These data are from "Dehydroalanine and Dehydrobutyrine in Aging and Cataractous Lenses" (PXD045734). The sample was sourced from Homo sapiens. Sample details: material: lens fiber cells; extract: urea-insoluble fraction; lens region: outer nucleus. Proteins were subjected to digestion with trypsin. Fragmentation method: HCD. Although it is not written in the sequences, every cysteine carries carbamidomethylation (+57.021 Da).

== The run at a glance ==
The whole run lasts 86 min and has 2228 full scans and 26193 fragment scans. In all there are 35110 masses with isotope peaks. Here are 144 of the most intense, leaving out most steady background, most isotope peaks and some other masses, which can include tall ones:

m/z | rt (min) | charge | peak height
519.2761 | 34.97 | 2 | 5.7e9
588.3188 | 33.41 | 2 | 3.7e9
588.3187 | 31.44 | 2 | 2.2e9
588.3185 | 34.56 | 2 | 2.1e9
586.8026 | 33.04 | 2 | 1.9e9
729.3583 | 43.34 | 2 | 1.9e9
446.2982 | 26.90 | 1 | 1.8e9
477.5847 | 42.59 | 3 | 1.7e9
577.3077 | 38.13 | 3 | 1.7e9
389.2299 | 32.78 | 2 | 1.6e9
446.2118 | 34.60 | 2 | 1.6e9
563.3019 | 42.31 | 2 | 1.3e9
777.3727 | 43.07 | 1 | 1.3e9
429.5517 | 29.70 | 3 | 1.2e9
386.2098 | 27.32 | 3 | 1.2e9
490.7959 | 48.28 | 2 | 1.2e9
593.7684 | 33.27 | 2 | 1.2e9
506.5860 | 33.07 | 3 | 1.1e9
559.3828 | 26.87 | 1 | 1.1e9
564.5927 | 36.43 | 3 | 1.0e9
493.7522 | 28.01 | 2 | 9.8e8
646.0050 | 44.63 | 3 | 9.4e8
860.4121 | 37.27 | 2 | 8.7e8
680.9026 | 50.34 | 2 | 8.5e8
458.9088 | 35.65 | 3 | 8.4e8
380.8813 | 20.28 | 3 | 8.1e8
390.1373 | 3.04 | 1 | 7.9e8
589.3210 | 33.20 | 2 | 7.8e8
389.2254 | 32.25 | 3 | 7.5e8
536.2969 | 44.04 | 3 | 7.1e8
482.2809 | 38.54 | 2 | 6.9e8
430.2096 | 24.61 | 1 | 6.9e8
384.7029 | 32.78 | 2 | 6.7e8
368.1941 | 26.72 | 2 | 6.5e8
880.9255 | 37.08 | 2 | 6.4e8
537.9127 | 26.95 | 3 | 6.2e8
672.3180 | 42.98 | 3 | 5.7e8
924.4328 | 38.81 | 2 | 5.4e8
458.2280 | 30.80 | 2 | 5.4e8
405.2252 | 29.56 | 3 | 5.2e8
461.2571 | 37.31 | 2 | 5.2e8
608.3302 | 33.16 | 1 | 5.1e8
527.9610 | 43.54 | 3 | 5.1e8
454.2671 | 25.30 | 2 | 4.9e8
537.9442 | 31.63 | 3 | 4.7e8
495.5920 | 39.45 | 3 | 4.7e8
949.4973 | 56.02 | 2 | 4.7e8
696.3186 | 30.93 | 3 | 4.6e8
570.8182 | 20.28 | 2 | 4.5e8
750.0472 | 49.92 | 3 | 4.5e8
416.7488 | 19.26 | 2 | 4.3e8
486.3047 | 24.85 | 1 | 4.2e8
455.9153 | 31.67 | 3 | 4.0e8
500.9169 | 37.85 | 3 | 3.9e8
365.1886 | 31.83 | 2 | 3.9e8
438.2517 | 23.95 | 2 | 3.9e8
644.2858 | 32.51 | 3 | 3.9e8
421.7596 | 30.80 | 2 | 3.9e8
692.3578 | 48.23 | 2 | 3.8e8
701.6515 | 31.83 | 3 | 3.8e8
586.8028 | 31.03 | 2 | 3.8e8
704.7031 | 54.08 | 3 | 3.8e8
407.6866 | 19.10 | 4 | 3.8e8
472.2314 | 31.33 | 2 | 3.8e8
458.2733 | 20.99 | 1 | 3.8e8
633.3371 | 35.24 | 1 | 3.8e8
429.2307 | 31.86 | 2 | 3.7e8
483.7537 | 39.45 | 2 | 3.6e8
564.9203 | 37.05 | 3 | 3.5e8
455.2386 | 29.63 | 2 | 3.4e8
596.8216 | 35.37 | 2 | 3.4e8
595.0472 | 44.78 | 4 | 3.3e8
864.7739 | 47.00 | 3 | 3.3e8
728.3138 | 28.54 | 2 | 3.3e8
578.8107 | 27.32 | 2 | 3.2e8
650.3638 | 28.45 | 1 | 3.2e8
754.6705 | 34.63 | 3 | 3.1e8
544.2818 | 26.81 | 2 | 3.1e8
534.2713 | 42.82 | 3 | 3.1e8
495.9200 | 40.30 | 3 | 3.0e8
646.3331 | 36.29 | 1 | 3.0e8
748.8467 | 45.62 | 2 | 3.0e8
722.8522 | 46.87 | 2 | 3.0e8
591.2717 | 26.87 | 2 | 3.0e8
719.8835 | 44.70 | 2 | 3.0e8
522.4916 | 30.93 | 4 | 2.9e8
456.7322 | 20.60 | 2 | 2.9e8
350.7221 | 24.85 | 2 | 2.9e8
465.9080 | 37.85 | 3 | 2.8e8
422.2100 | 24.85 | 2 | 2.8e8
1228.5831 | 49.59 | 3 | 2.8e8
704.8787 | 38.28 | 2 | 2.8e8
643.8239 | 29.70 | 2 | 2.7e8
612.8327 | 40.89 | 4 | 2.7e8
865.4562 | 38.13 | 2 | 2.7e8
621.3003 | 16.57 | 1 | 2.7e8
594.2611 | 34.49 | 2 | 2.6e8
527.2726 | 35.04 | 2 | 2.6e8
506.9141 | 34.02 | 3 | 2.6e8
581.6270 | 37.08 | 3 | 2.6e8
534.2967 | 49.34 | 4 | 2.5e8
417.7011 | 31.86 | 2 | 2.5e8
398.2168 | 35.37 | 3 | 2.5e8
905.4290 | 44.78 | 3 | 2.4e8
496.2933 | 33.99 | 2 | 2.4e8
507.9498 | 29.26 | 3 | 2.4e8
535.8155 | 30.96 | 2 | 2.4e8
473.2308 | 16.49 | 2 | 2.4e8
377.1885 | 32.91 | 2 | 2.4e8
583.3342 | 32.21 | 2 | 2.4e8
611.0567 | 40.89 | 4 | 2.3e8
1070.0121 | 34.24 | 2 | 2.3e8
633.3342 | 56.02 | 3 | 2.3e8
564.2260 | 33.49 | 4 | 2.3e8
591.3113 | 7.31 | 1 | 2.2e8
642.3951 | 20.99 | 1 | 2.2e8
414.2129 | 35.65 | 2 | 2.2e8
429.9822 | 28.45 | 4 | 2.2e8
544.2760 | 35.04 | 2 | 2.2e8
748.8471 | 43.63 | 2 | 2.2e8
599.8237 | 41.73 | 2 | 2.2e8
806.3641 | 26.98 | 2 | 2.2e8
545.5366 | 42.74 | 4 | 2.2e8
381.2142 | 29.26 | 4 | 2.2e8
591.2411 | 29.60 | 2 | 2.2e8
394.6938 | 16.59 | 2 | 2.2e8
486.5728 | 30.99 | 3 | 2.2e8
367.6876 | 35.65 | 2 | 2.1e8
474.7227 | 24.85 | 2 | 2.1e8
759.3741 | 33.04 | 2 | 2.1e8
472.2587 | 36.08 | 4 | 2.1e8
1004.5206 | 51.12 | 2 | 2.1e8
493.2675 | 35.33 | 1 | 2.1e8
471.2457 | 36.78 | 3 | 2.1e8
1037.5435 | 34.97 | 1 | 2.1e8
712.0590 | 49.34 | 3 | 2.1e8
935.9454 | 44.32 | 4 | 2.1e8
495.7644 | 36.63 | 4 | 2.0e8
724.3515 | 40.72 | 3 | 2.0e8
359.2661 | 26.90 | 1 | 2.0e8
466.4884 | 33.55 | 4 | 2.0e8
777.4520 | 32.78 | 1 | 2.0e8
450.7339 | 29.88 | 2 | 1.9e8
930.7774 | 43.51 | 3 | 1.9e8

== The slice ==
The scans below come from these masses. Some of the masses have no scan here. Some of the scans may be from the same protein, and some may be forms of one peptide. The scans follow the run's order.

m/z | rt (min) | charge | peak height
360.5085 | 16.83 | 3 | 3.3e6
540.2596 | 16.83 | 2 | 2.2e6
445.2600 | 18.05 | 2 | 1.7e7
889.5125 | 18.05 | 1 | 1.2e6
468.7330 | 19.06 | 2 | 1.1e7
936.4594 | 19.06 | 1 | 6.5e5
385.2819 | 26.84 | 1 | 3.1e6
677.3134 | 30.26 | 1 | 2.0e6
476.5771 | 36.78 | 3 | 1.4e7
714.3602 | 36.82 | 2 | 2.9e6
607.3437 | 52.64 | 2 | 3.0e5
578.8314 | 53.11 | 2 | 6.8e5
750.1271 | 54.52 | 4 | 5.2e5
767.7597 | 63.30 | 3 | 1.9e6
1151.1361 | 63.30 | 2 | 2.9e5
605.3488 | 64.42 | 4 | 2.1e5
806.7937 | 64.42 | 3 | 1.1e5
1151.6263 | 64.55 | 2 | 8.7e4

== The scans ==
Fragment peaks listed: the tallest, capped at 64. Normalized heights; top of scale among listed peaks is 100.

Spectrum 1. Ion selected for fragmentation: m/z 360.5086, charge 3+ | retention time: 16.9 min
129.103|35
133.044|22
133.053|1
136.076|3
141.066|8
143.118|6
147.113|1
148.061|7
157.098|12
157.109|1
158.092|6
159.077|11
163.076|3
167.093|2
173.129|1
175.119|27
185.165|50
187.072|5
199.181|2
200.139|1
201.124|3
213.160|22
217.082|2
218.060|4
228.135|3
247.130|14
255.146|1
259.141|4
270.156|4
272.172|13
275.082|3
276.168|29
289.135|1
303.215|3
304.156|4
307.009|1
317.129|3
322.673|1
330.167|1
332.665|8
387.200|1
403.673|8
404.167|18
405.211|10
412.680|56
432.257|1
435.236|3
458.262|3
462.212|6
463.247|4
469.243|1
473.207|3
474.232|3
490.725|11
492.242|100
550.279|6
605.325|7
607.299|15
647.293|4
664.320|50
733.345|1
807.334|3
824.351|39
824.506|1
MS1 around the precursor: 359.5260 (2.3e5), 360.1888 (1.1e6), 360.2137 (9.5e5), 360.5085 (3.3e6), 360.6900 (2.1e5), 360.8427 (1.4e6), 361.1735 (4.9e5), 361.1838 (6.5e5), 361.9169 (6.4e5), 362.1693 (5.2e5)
Peptide call: VGVCGGSCKR
Confidence in the match: 0.99
Alternative assignments: none
Peaks accounted for: 175.12 [y1 +R], 303.22 [y2 +K], 463.25 [y3 +C], 550.28 [y4 +S], 607.30 [y5 +G], 304.16 [y5^2+], 664.32 [y6 +G], 332.67 [y6^2+], 824.35 [y7 +C], 412.68 [y7^2+], 462.21 [y8^2+ +V], 490.73 [y9^2+ +G], 157.10 [b2 +VG], 157.11 [y1-H2O], 158.09 [y1-NH3], 647.29 [y6-NH3], 403.67 [y7-H2O^2+], 404.17 [y7-NH3^2+], 129.10 [a2], 218.06 [int(CG)], 275.08 [int(CGG)], 289.14 [int(CK)], 317.13 [int(GVC)], 133.04 [immonium C(cam)]

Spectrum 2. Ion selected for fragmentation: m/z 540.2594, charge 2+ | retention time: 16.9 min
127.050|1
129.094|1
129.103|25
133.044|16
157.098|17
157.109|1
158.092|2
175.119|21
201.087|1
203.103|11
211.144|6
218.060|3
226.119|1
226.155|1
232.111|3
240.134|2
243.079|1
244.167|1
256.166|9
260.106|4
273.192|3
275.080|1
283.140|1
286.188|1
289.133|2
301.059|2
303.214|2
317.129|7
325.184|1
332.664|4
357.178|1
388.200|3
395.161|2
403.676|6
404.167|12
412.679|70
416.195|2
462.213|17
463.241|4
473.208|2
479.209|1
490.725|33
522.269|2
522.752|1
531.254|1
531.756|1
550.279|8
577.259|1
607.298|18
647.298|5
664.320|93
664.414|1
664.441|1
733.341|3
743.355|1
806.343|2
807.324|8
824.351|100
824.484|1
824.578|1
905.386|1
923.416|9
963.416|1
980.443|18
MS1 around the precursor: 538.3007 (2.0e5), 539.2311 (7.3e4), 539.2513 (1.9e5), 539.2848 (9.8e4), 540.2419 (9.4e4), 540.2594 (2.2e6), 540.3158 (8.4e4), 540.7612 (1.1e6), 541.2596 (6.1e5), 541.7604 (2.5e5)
The same neutral mass as scan 1, at another charge and at about the same time. The peaks in common include scan 1's y4, y5, y6, y6^2+, y7, y7^2+, y8^2+ and y9^2+.
Peptide call: VGVCGGSCKR
Confidence in the match: 0.99
Alternative assignments: none
Peaks accounted for: 175.12 [y1 +R], 303.21 [y2 +K], 463.24 [y3 +C], 550.28 [y4 +S], 607.30 [y5 +G], 664.32 [y6 +G], 332.66 [y6^2+], 824.35 [y7 +C], 412.68 [y7^2+], 923.42 [y8 +V], 462.21 [y8^2+], 980.44 [y9 +G], 490.73 [y9^2+], 157.10 [b2 +VG], 256.17 [b3 +V], 416.20 [b4 +C], 157.11 [y1-H2O], 158.09 [y1-NH3], 286.19 [y2-NH3], 647.30 [y6-NH3], 806.34 [y7-H2O], 807.32 [y7-NH3], 403.68 [y7-H2O^2+], 404.17 [y7-NH3^2+], 963.42 [y9-NH3], 129.10 [a2], 388.20 [a4], 531.25 [parent-H2O^2+], 218.06 [int(CG)], 232.11 [int(VC-CO)], 260.11 [int(VC)], 275.08 [int(CGG)], 289.13 [int(CK)], 317.13 [int(GVC)], 133.04 [immonium C(cam)], 531.76 [parent-H2O^2+ 13C]

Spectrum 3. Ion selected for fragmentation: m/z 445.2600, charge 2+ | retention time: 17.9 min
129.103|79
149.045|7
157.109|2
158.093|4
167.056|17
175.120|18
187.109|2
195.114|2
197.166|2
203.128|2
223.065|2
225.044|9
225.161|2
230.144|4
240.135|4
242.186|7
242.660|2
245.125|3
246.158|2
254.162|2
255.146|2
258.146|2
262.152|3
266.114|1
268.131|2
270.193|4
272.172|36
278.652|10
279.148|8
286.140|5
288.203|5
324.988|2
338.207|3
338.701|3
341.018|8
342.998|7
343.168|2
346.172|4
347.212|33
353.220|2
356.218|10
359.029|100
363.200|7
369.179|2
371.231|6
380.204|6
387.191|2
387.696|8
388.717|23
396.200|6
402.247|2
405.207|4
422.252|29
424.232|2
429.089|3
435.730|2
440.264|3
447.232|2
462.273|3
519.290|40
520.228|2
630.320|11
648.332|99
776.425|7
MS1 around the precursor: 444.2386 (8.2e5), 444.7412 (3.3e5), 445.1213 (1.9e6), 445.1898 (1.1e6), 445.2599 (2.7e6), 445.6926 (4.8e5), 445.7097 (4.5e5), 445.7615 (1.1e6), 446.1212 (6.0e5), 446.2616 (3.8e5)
Peptide call: LKQ[+0.9840]GVTSR
Confidence in the match: 0.99
Alternative assignments: none
Peaks accounted for: 175.12 [y1 +R], 262.15 [y2 +S], 363.20 [y3 +T], 462.27 [y4 +V], 519.29 [y5 +G], 648.33 [y6 +Q[+0.9840]], 776.43 [y7 +K], 388.72 [y7^2+], 242.19 [b2 +LK], 371.23 [b3 +Q[+0.9840]], 157.11 [y1-H2O], 158.09 [y1-NH3], 245.13 [y2-NH3], 346.17 [y3-NH3], 630.32 [y6-H2O], 380.20 [y7-NH3^2+], 225.16 [b2-NH3], 353.22 [b3-H2O], 240.14 [int(GVT-H2O)], 258.15 [int(GVT)], 286.14 [int(Q[+0.9840]GV)], 387.19 [int(Q[+0.9840]GVT)]

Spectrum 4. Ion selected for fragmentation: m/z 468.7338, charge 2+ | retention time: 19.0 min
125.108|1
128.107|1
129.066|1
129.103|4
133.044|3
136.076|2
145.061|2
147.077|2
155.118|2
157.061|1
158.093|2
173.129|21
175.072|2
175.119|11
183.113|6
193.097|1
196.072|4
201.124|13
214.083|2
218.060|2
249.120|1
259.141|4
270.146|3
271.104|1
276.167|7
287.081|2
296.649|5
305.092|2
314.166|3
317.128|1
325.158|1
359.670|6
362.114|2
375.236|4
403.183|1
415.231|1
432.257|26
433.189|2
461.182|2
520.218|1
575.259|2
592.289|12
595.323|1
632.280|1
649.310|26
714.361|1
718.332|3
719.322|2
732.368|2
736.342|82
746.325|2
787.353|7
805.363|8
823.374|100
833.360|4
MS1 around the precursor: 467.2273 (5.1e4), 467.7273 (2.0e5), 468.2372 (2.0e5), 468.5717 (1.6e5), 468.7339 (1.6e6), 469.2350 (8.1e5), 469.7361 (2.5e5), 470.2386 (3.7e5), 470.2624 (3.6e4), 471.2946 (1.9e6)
Peptide call: ISSGCGVTR
Confidence in the match: 0.99
Alternative assignments: none
Peaks accounted for: 175.12 [y1 +R], 276.17 [y2 +T], 375.24 [y3 +V], 432.26 [y4 +G], 592.29 [y5 +C], 296.65 [y5^2+], 649.31 [y6 +G], 325.16 [y6^2+], 736.34 [y7 +S], 823.37 [y8 +S], 201.12 [b2 +IS], 158.09 [y1-NH3], 259.14 [y2-NH3], 415.23 [y4-NH3], 575.26 [y5-NH3], 632.28 [y6-NH3], 718.33 [y7-H2O], 719.32 [y7-NH3], 359.67 [y7-H2O^2+], 805.36 [y8-H2O], 403.18 [y8-H2O^2+], 183.11 [b2-H2O], 270.15 [b3-H2O], 173.13 [a2], 145.06 [int(SG)], 147.08 [int(SS-CO)], 157.06 [int(SS-H2O)], 175.07 [int(SS)], 218.06 [int(GC)], 287.08 [int(SGC-H2O)], 305.09 [int(SGC)], 317.13 [int(CGV)], 362.11 [int(SGCG)], 133.04 [immonium C(cam)]

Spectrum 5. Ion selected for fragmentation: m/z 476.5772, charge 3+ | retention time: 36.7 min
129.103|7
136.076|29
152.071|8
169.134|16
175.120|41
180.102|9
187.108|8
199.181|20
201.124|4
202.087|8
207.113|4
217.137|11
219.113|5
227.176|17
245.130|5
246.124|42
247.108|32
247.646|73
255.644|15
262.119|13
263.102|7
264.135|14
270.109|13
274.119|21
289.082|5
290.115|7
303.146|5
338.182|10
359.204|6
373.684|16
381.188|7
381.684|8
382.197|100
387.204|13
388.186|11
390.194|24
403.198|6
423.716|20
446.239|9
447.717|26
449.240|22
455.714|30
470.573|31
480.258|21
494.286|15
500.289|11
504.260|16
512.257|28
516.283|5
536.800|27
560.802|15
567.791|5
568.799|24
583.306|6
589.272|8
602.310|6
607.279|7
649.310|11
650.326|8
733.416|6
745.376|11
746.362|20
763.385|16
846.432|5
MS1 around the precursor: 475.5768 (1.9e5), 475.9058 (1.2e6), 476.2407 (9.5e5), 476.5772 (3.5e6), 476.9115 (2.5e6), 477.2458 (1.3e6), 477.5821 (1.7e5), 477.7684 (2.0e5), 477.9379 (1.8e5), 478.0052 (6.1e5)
Peptide call: QYLLM[+15.9949]PGDYRR
Confidence in the match: 0.99
Alternative assignments: none
Peaks accounted for: 175.12 [y1 +R], 494.29 [y3 +YR], 247.65 [y3^2+], 763.39 [y6 +PGD], 382.20 [y6^2+], 455.71 [y7^2+ +M[+15.9949]], 512.26 [y8^2+ +L], 568.80 [y9^2+ +L], 650.33 [y10^2+ +Y], 649.31 [y5-NH3], 745.38 [y6-H2O], 746.36 [y6-NH3], 373.68 [y6-NH3^2+], 423.72 [y7-CH4SO^2+], 480.26 [y8-CH4SO^2+], 536.80 [y9-CH4SO^2+], 274.12 [b2-H2O], 387.20 [b3-H2O], 388.19 [b3-NH3], 500.29 [b4-H2O], 264.14 [a2], 470.57 [parent-H2O^3+], 199.18 [int(LL-CO)], 227.18 [int(LL)], 270.11 [int(PGD)], 589.27 [int(PGDYR)], 136.08 [immonium Y]

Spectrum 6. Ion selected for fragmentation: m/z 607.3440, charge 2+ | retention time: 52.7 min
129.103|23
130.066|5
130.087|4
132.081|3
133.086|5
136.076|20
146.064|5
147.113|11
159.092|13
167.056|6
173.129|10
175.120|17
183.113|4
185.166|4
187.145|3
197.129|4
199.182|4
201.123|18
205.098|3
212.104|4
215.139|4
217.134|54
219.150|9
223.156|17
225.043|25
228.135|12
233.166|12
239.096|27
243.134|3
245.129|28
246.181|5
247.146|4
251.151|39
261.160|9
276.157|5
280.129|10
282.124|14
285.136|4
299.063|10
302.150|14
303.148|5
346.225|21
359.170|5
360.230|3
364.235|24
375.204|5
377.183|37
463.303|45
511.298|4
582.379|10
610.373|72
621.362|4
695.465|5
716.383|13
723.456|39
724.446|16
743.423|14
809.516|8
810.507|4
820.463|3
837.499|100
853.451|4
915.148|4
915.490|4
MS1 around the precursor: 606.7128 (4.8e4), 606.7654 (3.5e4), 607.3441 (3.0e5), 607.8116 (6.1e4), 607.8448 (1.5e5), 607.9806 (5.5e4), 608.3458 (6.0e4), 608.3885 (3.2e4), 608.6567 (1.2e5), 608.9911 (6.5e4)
Peptide call: HLLVFINPFGG
Confidence in the match: 0.99
Alternative assignments: none
Peaks accounted for: 280.13 [y3 +FGG], 377.18 [y4 +P], 251.15 [b2 +HL], 364.24 [b3 +L], 463.30 [b4 +V], 610.37 [b5 +F], 723.46 [b6 +I], 837.50 [b7 +N], 359.17 [y4-H2O], 346.23 [b3-H2O], 223.16 [a2], 582.38 [a5], 695.47 [a6], 205.10 [int(FG)], 212.10 [int(NP)], 217.13 [int(PF-CO)], 219.15 [int(VF-CO)], 228.14 [int(IN)], 233.17 [int(FI-CO)], 245.13 [int(PF)], 247.15 [int(VF)], 261.16 [int(FI)], 302.15 [int(PFG)], 360.23 [int(LVF)], 375.20 [int(FIN)]

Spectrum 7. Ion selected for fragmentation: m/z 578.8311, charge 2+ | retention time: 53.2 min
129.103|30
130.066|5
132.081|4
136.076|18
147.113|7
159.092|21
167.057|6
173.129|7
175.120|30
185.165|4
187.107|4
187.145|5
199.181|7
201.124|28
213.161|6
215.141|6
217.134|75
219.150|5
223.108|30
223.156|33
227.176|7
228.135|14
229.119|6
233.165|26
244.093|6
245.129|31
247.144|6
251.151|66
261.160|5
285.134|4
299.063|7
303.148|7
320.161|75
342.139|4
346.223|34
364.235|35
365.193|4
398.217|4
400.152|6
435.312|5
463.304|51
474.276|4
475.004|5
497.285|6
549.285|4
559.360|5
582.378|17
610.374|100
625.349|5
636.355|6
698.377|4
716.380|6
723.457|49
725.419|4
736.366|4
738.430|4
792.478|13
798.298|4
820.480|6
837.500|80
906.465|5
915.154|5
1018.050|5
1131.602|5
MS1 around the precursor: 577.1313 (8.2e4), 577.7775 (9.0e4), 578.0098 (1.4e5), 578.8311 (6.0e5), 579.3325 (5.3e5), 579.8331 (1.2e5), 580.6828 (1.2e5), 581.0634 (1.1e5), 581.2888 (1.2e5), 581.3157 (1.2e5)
Compared with scan 6, the neutral mass is about 57.03 Da lighter. Recurring here: scan 6's b2, b3, b4, b5, b6 and b7. Moved by the same mass: that scan's y3 to 223.11 (y2 here), y4 to 320.16 (y3 here).
Peptide call: HLLVFINPFG
Confidence in the match: 0.99
Alternative assignments: none
Peaks accounted for: 223.11 [y2 +FG], 320.16 [y3 +P], 251.15 [b2 +HL], 364.24 [b3 +L], 463.30 [b4 +V], 610.37 [b5 +F], 723.46 [b6 +I], 837.50 [b7 +N], 346.22 [b3-H2O], 820.48 [b7-NH3], 223.16 [a2], 582.38 [a5], 185.17 [int(LV-CO)], 199.18 [int(LL-CO)], 213.16 [int(LV)], 217.13 [int(PF-CO)], 219.15 [int(VF-CO)], 227.18 [int(LL)], 228.14 [int(IN)], 233.17 [int(FI-CO)], 245.13 [int(PF)], 247.14 [int(VF)], 261.16 [int(FI)], 474.28 [int(VFIN)]

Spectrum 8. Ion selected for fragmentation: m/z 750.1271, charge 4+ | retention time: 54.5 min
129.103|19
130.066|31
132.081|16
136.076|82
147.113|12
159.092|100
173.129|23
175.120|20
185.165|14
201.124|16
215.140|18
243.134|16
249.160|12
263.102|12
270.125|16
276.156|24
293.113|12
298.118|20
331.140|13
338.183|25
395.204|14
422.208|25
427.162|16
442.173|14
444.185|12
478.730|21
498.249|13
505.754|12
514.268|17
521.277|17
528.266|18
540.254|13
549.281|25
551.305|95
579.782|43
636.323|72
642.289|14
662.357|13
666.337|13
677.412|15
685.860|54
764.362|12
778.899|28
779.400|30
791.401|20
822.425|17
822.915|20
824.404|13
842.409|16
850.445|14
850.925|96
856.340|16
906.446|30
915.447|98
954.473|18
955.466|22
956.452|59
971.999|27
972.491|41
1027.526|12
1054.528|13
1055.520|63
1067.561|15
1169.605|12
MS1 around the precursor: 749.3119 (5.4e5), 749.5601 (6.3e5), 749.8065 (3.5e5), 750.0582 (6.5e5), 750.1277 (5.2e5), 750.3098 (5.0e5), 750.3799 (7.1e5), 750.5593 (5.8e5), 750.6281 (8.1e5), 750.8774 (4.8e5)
Peptide call: FN[+0.9840]EIHSLNVLEGSWVLYELSN[+0.9840]YRGR
Confidence in the match: 0.98
Alternative assignments: none
Peaks accounted for: 175.12 [y1 +R], 551.31 [y4 +YRG], 276.16 [y4^2+], 666.34 [y5 +N[+0.9840]], 498.25 [y8^2+ +ELS], 579.78 [y9^2+ +Y], 636.32 [y10^2+ +L], 685.86 [y11^2+ +V], 778.90 [y12^2+ +W], 822.43 [y13^2+ +S], 850.93 [y14^2+ +G], 915.45 [y15^2+ +E], 972.00 [y16^2+ +L], 263.10 [b2 +FN[+0.9840]], 642.29 [b5 +EIH], 842.41 [b7 +SL], 956.45 [b8 +N], 478.73 [b8^2+], 1055.52 [b9 +V], 528.27 [b9^2+], 906.45 [y15-H2O^2+], 1169.61 [y20-H2O^2+], 824.40 [b7-H2O], 1027.53 [a9], 173.13 [int(SL-CO)], 201.12 [int(SL)], 215.14 [int(EI-CO)], 243.13 [int(EI)], 293.11 [int(YE)], 331.14 [int(GSW)], 338.18 [int(IHS)], 136.08 [immonium Y], 159.09 [immonium W], 779.40 [y12^2+ 13C]

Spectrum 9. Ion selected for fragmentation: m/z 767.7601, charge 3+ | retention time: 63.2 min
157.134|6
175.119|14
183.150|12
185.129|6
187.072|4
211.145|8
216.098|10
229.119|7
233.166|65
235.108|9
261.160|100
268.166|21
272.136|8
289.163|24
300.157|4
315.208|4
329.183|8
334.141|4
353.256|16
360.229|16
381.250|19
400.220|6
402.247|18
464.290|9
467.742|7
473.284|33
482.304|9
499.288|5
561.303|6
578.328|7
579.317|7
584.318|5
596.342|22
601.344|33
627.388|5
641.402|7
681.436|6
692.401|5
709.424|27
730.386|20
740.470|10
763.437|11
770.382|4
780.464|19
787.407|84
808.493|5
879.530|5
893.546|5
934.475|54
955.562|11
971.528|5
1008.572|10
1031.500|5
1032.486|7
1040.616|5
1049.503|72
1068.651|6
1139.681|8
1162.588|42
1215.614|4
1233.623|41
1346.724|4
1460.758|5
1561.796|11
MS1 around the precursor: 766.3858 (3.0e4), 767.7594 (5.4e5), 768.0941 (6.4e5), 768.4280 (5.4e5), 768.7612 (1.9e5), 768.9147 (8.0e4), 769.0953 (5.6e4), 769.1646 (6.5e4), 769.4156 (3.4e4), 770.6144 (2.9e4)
Peptide call: FLVPLGITNIAIDFGEQALNR
Confidence in the match: 0.99
Alternative assignments: none
Peaks accounted for: 175.12 [y1 +R], 289.16 [y2 +N], 402.25 [y3 +L], 473.28 [y4 +A], 601.34 [y5 +Q], 730.39 [y6 +E], 787.41 [y7 +G], 934.48 [y8 +F], 467.74 [y8^2+], 1049.50 [y9 +D], 1162.59 [y10 +I], 1233.62 [y11 +A], 1460.76 [y13 +NI], 1561.80 [y14 +T], 971.53 [y18^2+], 261.16 [b2 +FL], 360.23 [b3 +V], 627.39 [b6 +PLG], 740.47 [b7 +I], 955.56 [b9 +TN], 1068.65 [b10 +I], 1139.68 [b11 +A], 272.14 [y2-NH3], 584.32 [y5-NH3], 770.38 [y7-NH3], 1031.50 [y9-H2O], 1032.49 [y9-NH3], 1215.61 [y11-H2O], 233.17 [a2], 157.13 [int(IA-CO)], 183.15 [int(PL-CO)], 185.13 [int(IA)], 187.07 [int(GE)], 211.15 [int(PL)], 216.10 [int(TN)], 229.12 [int(ID)], 268.17 [int(PLG)], 300.16 [int(AID)], 329.18 [int(ITN)], 334.14 [int(FGE)], 381.25 [int(PLGI)], 400.22 [int(TNIA)], 596.34 [int(PLGITN)]

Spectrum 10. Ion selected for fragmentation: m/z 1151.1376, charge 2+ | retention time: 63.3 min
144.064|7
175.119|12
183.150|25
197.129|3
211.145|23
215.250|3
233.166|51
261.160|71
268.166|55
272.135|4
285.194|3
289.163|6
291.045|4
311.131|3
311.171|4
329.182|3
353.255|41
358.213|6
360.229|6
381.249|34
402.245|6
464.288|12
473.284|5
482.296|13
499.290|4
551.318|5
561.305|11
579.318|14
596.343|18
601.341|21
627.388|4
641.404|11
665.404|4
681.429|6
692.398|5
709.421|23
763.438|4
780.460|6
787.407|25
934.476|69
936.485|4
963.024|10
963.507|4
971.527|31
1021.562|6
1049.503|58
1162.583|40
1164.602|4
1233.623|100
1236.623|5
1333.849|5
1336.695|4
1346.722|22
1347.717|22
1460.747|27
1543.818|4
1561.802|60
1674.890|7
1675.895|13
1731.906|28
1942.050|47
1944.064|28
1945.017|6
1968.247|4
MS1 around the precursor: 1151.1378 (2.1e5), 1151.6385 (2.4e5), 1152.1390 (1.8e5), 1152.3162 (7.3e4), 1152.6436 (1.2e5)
The same neutral mass as scan 9, in a different charge state and at about the same time. Shared peaks include that scan's y7, y8, y9, y10, y11, y13, y14 and y18^2+.
Peptide call: FLVPLGITNIAIDFGEQALNR
Confidence in the match: 0.99
Alternative assignments: none
Peaks accounted for: 175.12 [y1 +R], 289.16 [y2 +N], 402.25 [y3 +L], 473.28 [y4 +A], 601.34 [y5 +Q], 787.41 [y7 +GE], 934.48 [y8 +F], 1049.50 [y9 +D], 1162.58 [y10 +I], 1233.62 [y11 +A], 1460.75 [y13 +NI], 1561.80 [y14 +T], 1674.89 [y15 +I], 1731.91 [y16 +G], 1942.05 [y18 +PL], 971.53 [y18^2+], 261.16 [b2 +FL], 360.23 [b3 +V], 627.39 [b6 +PLG], 272.14 [y2-NH3], 233.17 [a2], 183.15 [int(PL-CO)], 197.13 [int(VP)], 211.15 [int(PL)], 268.17 [int(PLG)], 311.17 [int(ITN-H2O)], 329.18 [int(ITN)], 381.25 [int(PLGI)], 482.30 [int(PLGIT)], 596.34 [int(PLGITN)], 1675.90 [y15 13C]

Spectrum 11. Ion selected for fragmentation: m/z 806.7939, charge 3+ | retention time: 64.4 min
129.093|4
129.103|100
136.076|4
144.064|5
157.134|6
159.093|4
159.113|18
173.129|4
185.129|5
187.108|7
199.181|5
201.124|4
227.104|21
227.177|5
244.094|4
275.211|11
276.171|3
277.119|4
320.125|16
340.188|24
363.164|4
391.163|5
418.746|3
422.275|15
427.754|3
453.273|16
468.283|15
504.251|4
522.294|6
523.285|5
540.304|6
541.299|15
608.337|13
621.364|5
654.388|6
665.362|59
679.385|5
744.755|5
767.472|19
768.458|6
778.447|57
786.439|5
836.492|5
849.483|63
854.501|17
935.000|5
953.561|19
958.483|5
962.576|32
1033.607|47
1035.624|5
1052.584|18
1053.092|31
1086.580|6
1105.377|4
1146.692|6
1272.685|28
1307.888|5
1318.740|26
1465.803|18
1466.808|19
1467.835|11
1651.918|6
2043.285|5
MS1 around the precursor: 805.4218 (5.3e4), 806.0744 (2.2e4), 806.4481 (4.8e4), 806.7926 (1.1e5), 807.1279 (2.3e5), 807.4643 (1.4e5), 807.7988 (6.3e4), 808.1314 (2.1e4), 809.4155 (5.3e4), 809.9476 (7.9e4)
Peptide call: SVKPQ[+0.9840]ILSVFGDIALAIGGEFKK
Confidence in the match: 0.98
Alternative assignments: none
Peaks accounted for: 275.21 [y2 +KK], 422.28 [y3 +F], 608.34 [y5 +GE], 665.36 [y6 +G], 778.45 [y7 +I], 849.48 [y8 +A], 962.58 [y9 +L], 1033.61 [y10 +A], 1146.69 [y11 +I], 1318.74 [y13 +GD], 1465.80 [y14 +F], 1651.92 [y16 +SV], 1052.58 [y20^2+], 187.11 [b2 +SV], 541.30 [b5 +KPQ[+0.9840]], 654.39 [b6 +I], 767.47 [b7 +L], 854.50 [b8 +S], 427.75 [b8^2+], 953.56 [b9 +V], 1272.69 [b12 +FGD], 129.10 [y1-H2O], 523.29 [b5-H2O], 836.49 [b8-H2O], 418.75 [b8-H2O^2+], 468.28 [b9-H2O^2+], 159.11 [a2], 157.13 [int(IA-CO)], 173.13 [int(LS-CO)], 185.13 [int(IA)], 199.18 [int(IL-CO)], 201.12 [int(LS)], 227.10 [int(PQ[+0.9840])], 227.18 [int(IL)], 244.09 [int(GGE)], 276.17 [int(FK)], 277.12 [int(EF)], 320.13 [int(FGD)], 340.19 [int(PQ[+0.9840]I)], 391.16 [int(GGEF)], 453.27 [int(PQ[+0.9840]IL)], 540.30 [int(PQ[+0.9840]ILS)], 1053.09 [y20^2+ 13C], 1466.81 [y14 13C]

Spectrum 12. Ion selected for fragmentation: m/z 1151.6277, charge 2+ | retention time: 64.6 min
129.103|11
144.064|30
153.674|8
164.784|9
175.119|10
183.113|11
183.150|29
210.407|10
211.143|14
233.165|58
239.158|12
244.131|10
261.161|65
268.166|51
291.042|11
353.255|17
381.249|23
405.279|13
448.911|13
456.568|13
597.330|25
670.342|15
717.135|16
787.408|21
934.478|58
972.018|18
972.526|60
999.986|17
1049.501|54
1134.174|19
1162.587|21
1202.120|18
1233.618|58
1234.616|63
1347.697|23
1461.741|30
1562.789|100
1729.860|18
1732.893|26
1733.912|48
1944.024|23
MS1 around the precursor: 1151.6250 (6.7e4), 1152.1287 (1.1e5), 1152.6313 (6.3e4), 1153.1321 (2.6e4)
Peptide call: no peptide assigned

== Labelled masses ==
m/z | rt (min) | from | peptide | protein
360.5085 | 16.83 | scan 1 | VGVCGGSCKR | KRT86 (or a close relative), a contaminant
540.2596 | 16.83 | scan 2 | VGVCGGSCKR | KRT86 (or a close relative), a contaminant
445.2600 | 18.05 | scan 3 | LKQ[+0.9840]GVTSR | GJA3
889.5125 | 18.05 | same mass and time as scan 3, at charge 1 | LKQ[+0.9840]GVTSR | GJA3
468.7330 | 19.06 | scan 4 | ISSGCGVTR | KRT85 (or a close relative), a contaminant
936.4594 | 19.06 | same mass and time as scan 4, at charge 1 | ISSGCGVTR | KRT85 (or a close relative), a contaminant
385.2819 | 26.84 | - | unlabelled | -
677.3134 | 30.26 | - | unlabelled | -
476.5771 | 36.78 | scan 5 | QYLLM[+15.9949]PGDYRR | CRYGD
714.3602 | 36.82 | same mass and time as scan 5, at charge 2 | QYLLM[+15.9949]PGDYRR | CRYGD
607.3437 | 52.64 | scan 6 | HLLVFINPFGG | CERK
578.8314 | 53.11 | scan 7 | HLLVFINPFG | CERK
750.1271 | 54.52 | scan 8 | FN[+0.9840]EIHSLNVLEGSWVLYELSN[+0.9840]YRGR | CRYGD
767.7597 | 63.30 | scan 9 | FLVPLGITNIAIDFGEQALNR | ANKH
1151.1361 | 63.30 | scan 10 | FLVPLGITNIAIDFGEQALNR | ANKH
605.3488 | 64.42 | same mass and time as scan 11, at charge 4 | SVKPQ[+0.9840]ILSVFGDIALAIGGEFKK | KPNB1
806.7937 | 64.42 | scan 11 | SVKPQ[+0.9840]ILSVFGDIALAIGGEFKK | KPNB1
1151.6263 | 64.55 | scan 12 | unlabelled | -

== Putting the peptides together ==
- Scans 5 and 8: 2 peptides of Gamma-crystallin D (CRYGD, P07320). These scans cover residues 118-153 of its 174 residues.
- Scans 6 and 7: 2 peptides of Ceramide kinase (CERK, Q8TCT0). These scans cover residues 132-142 of its 537 residues.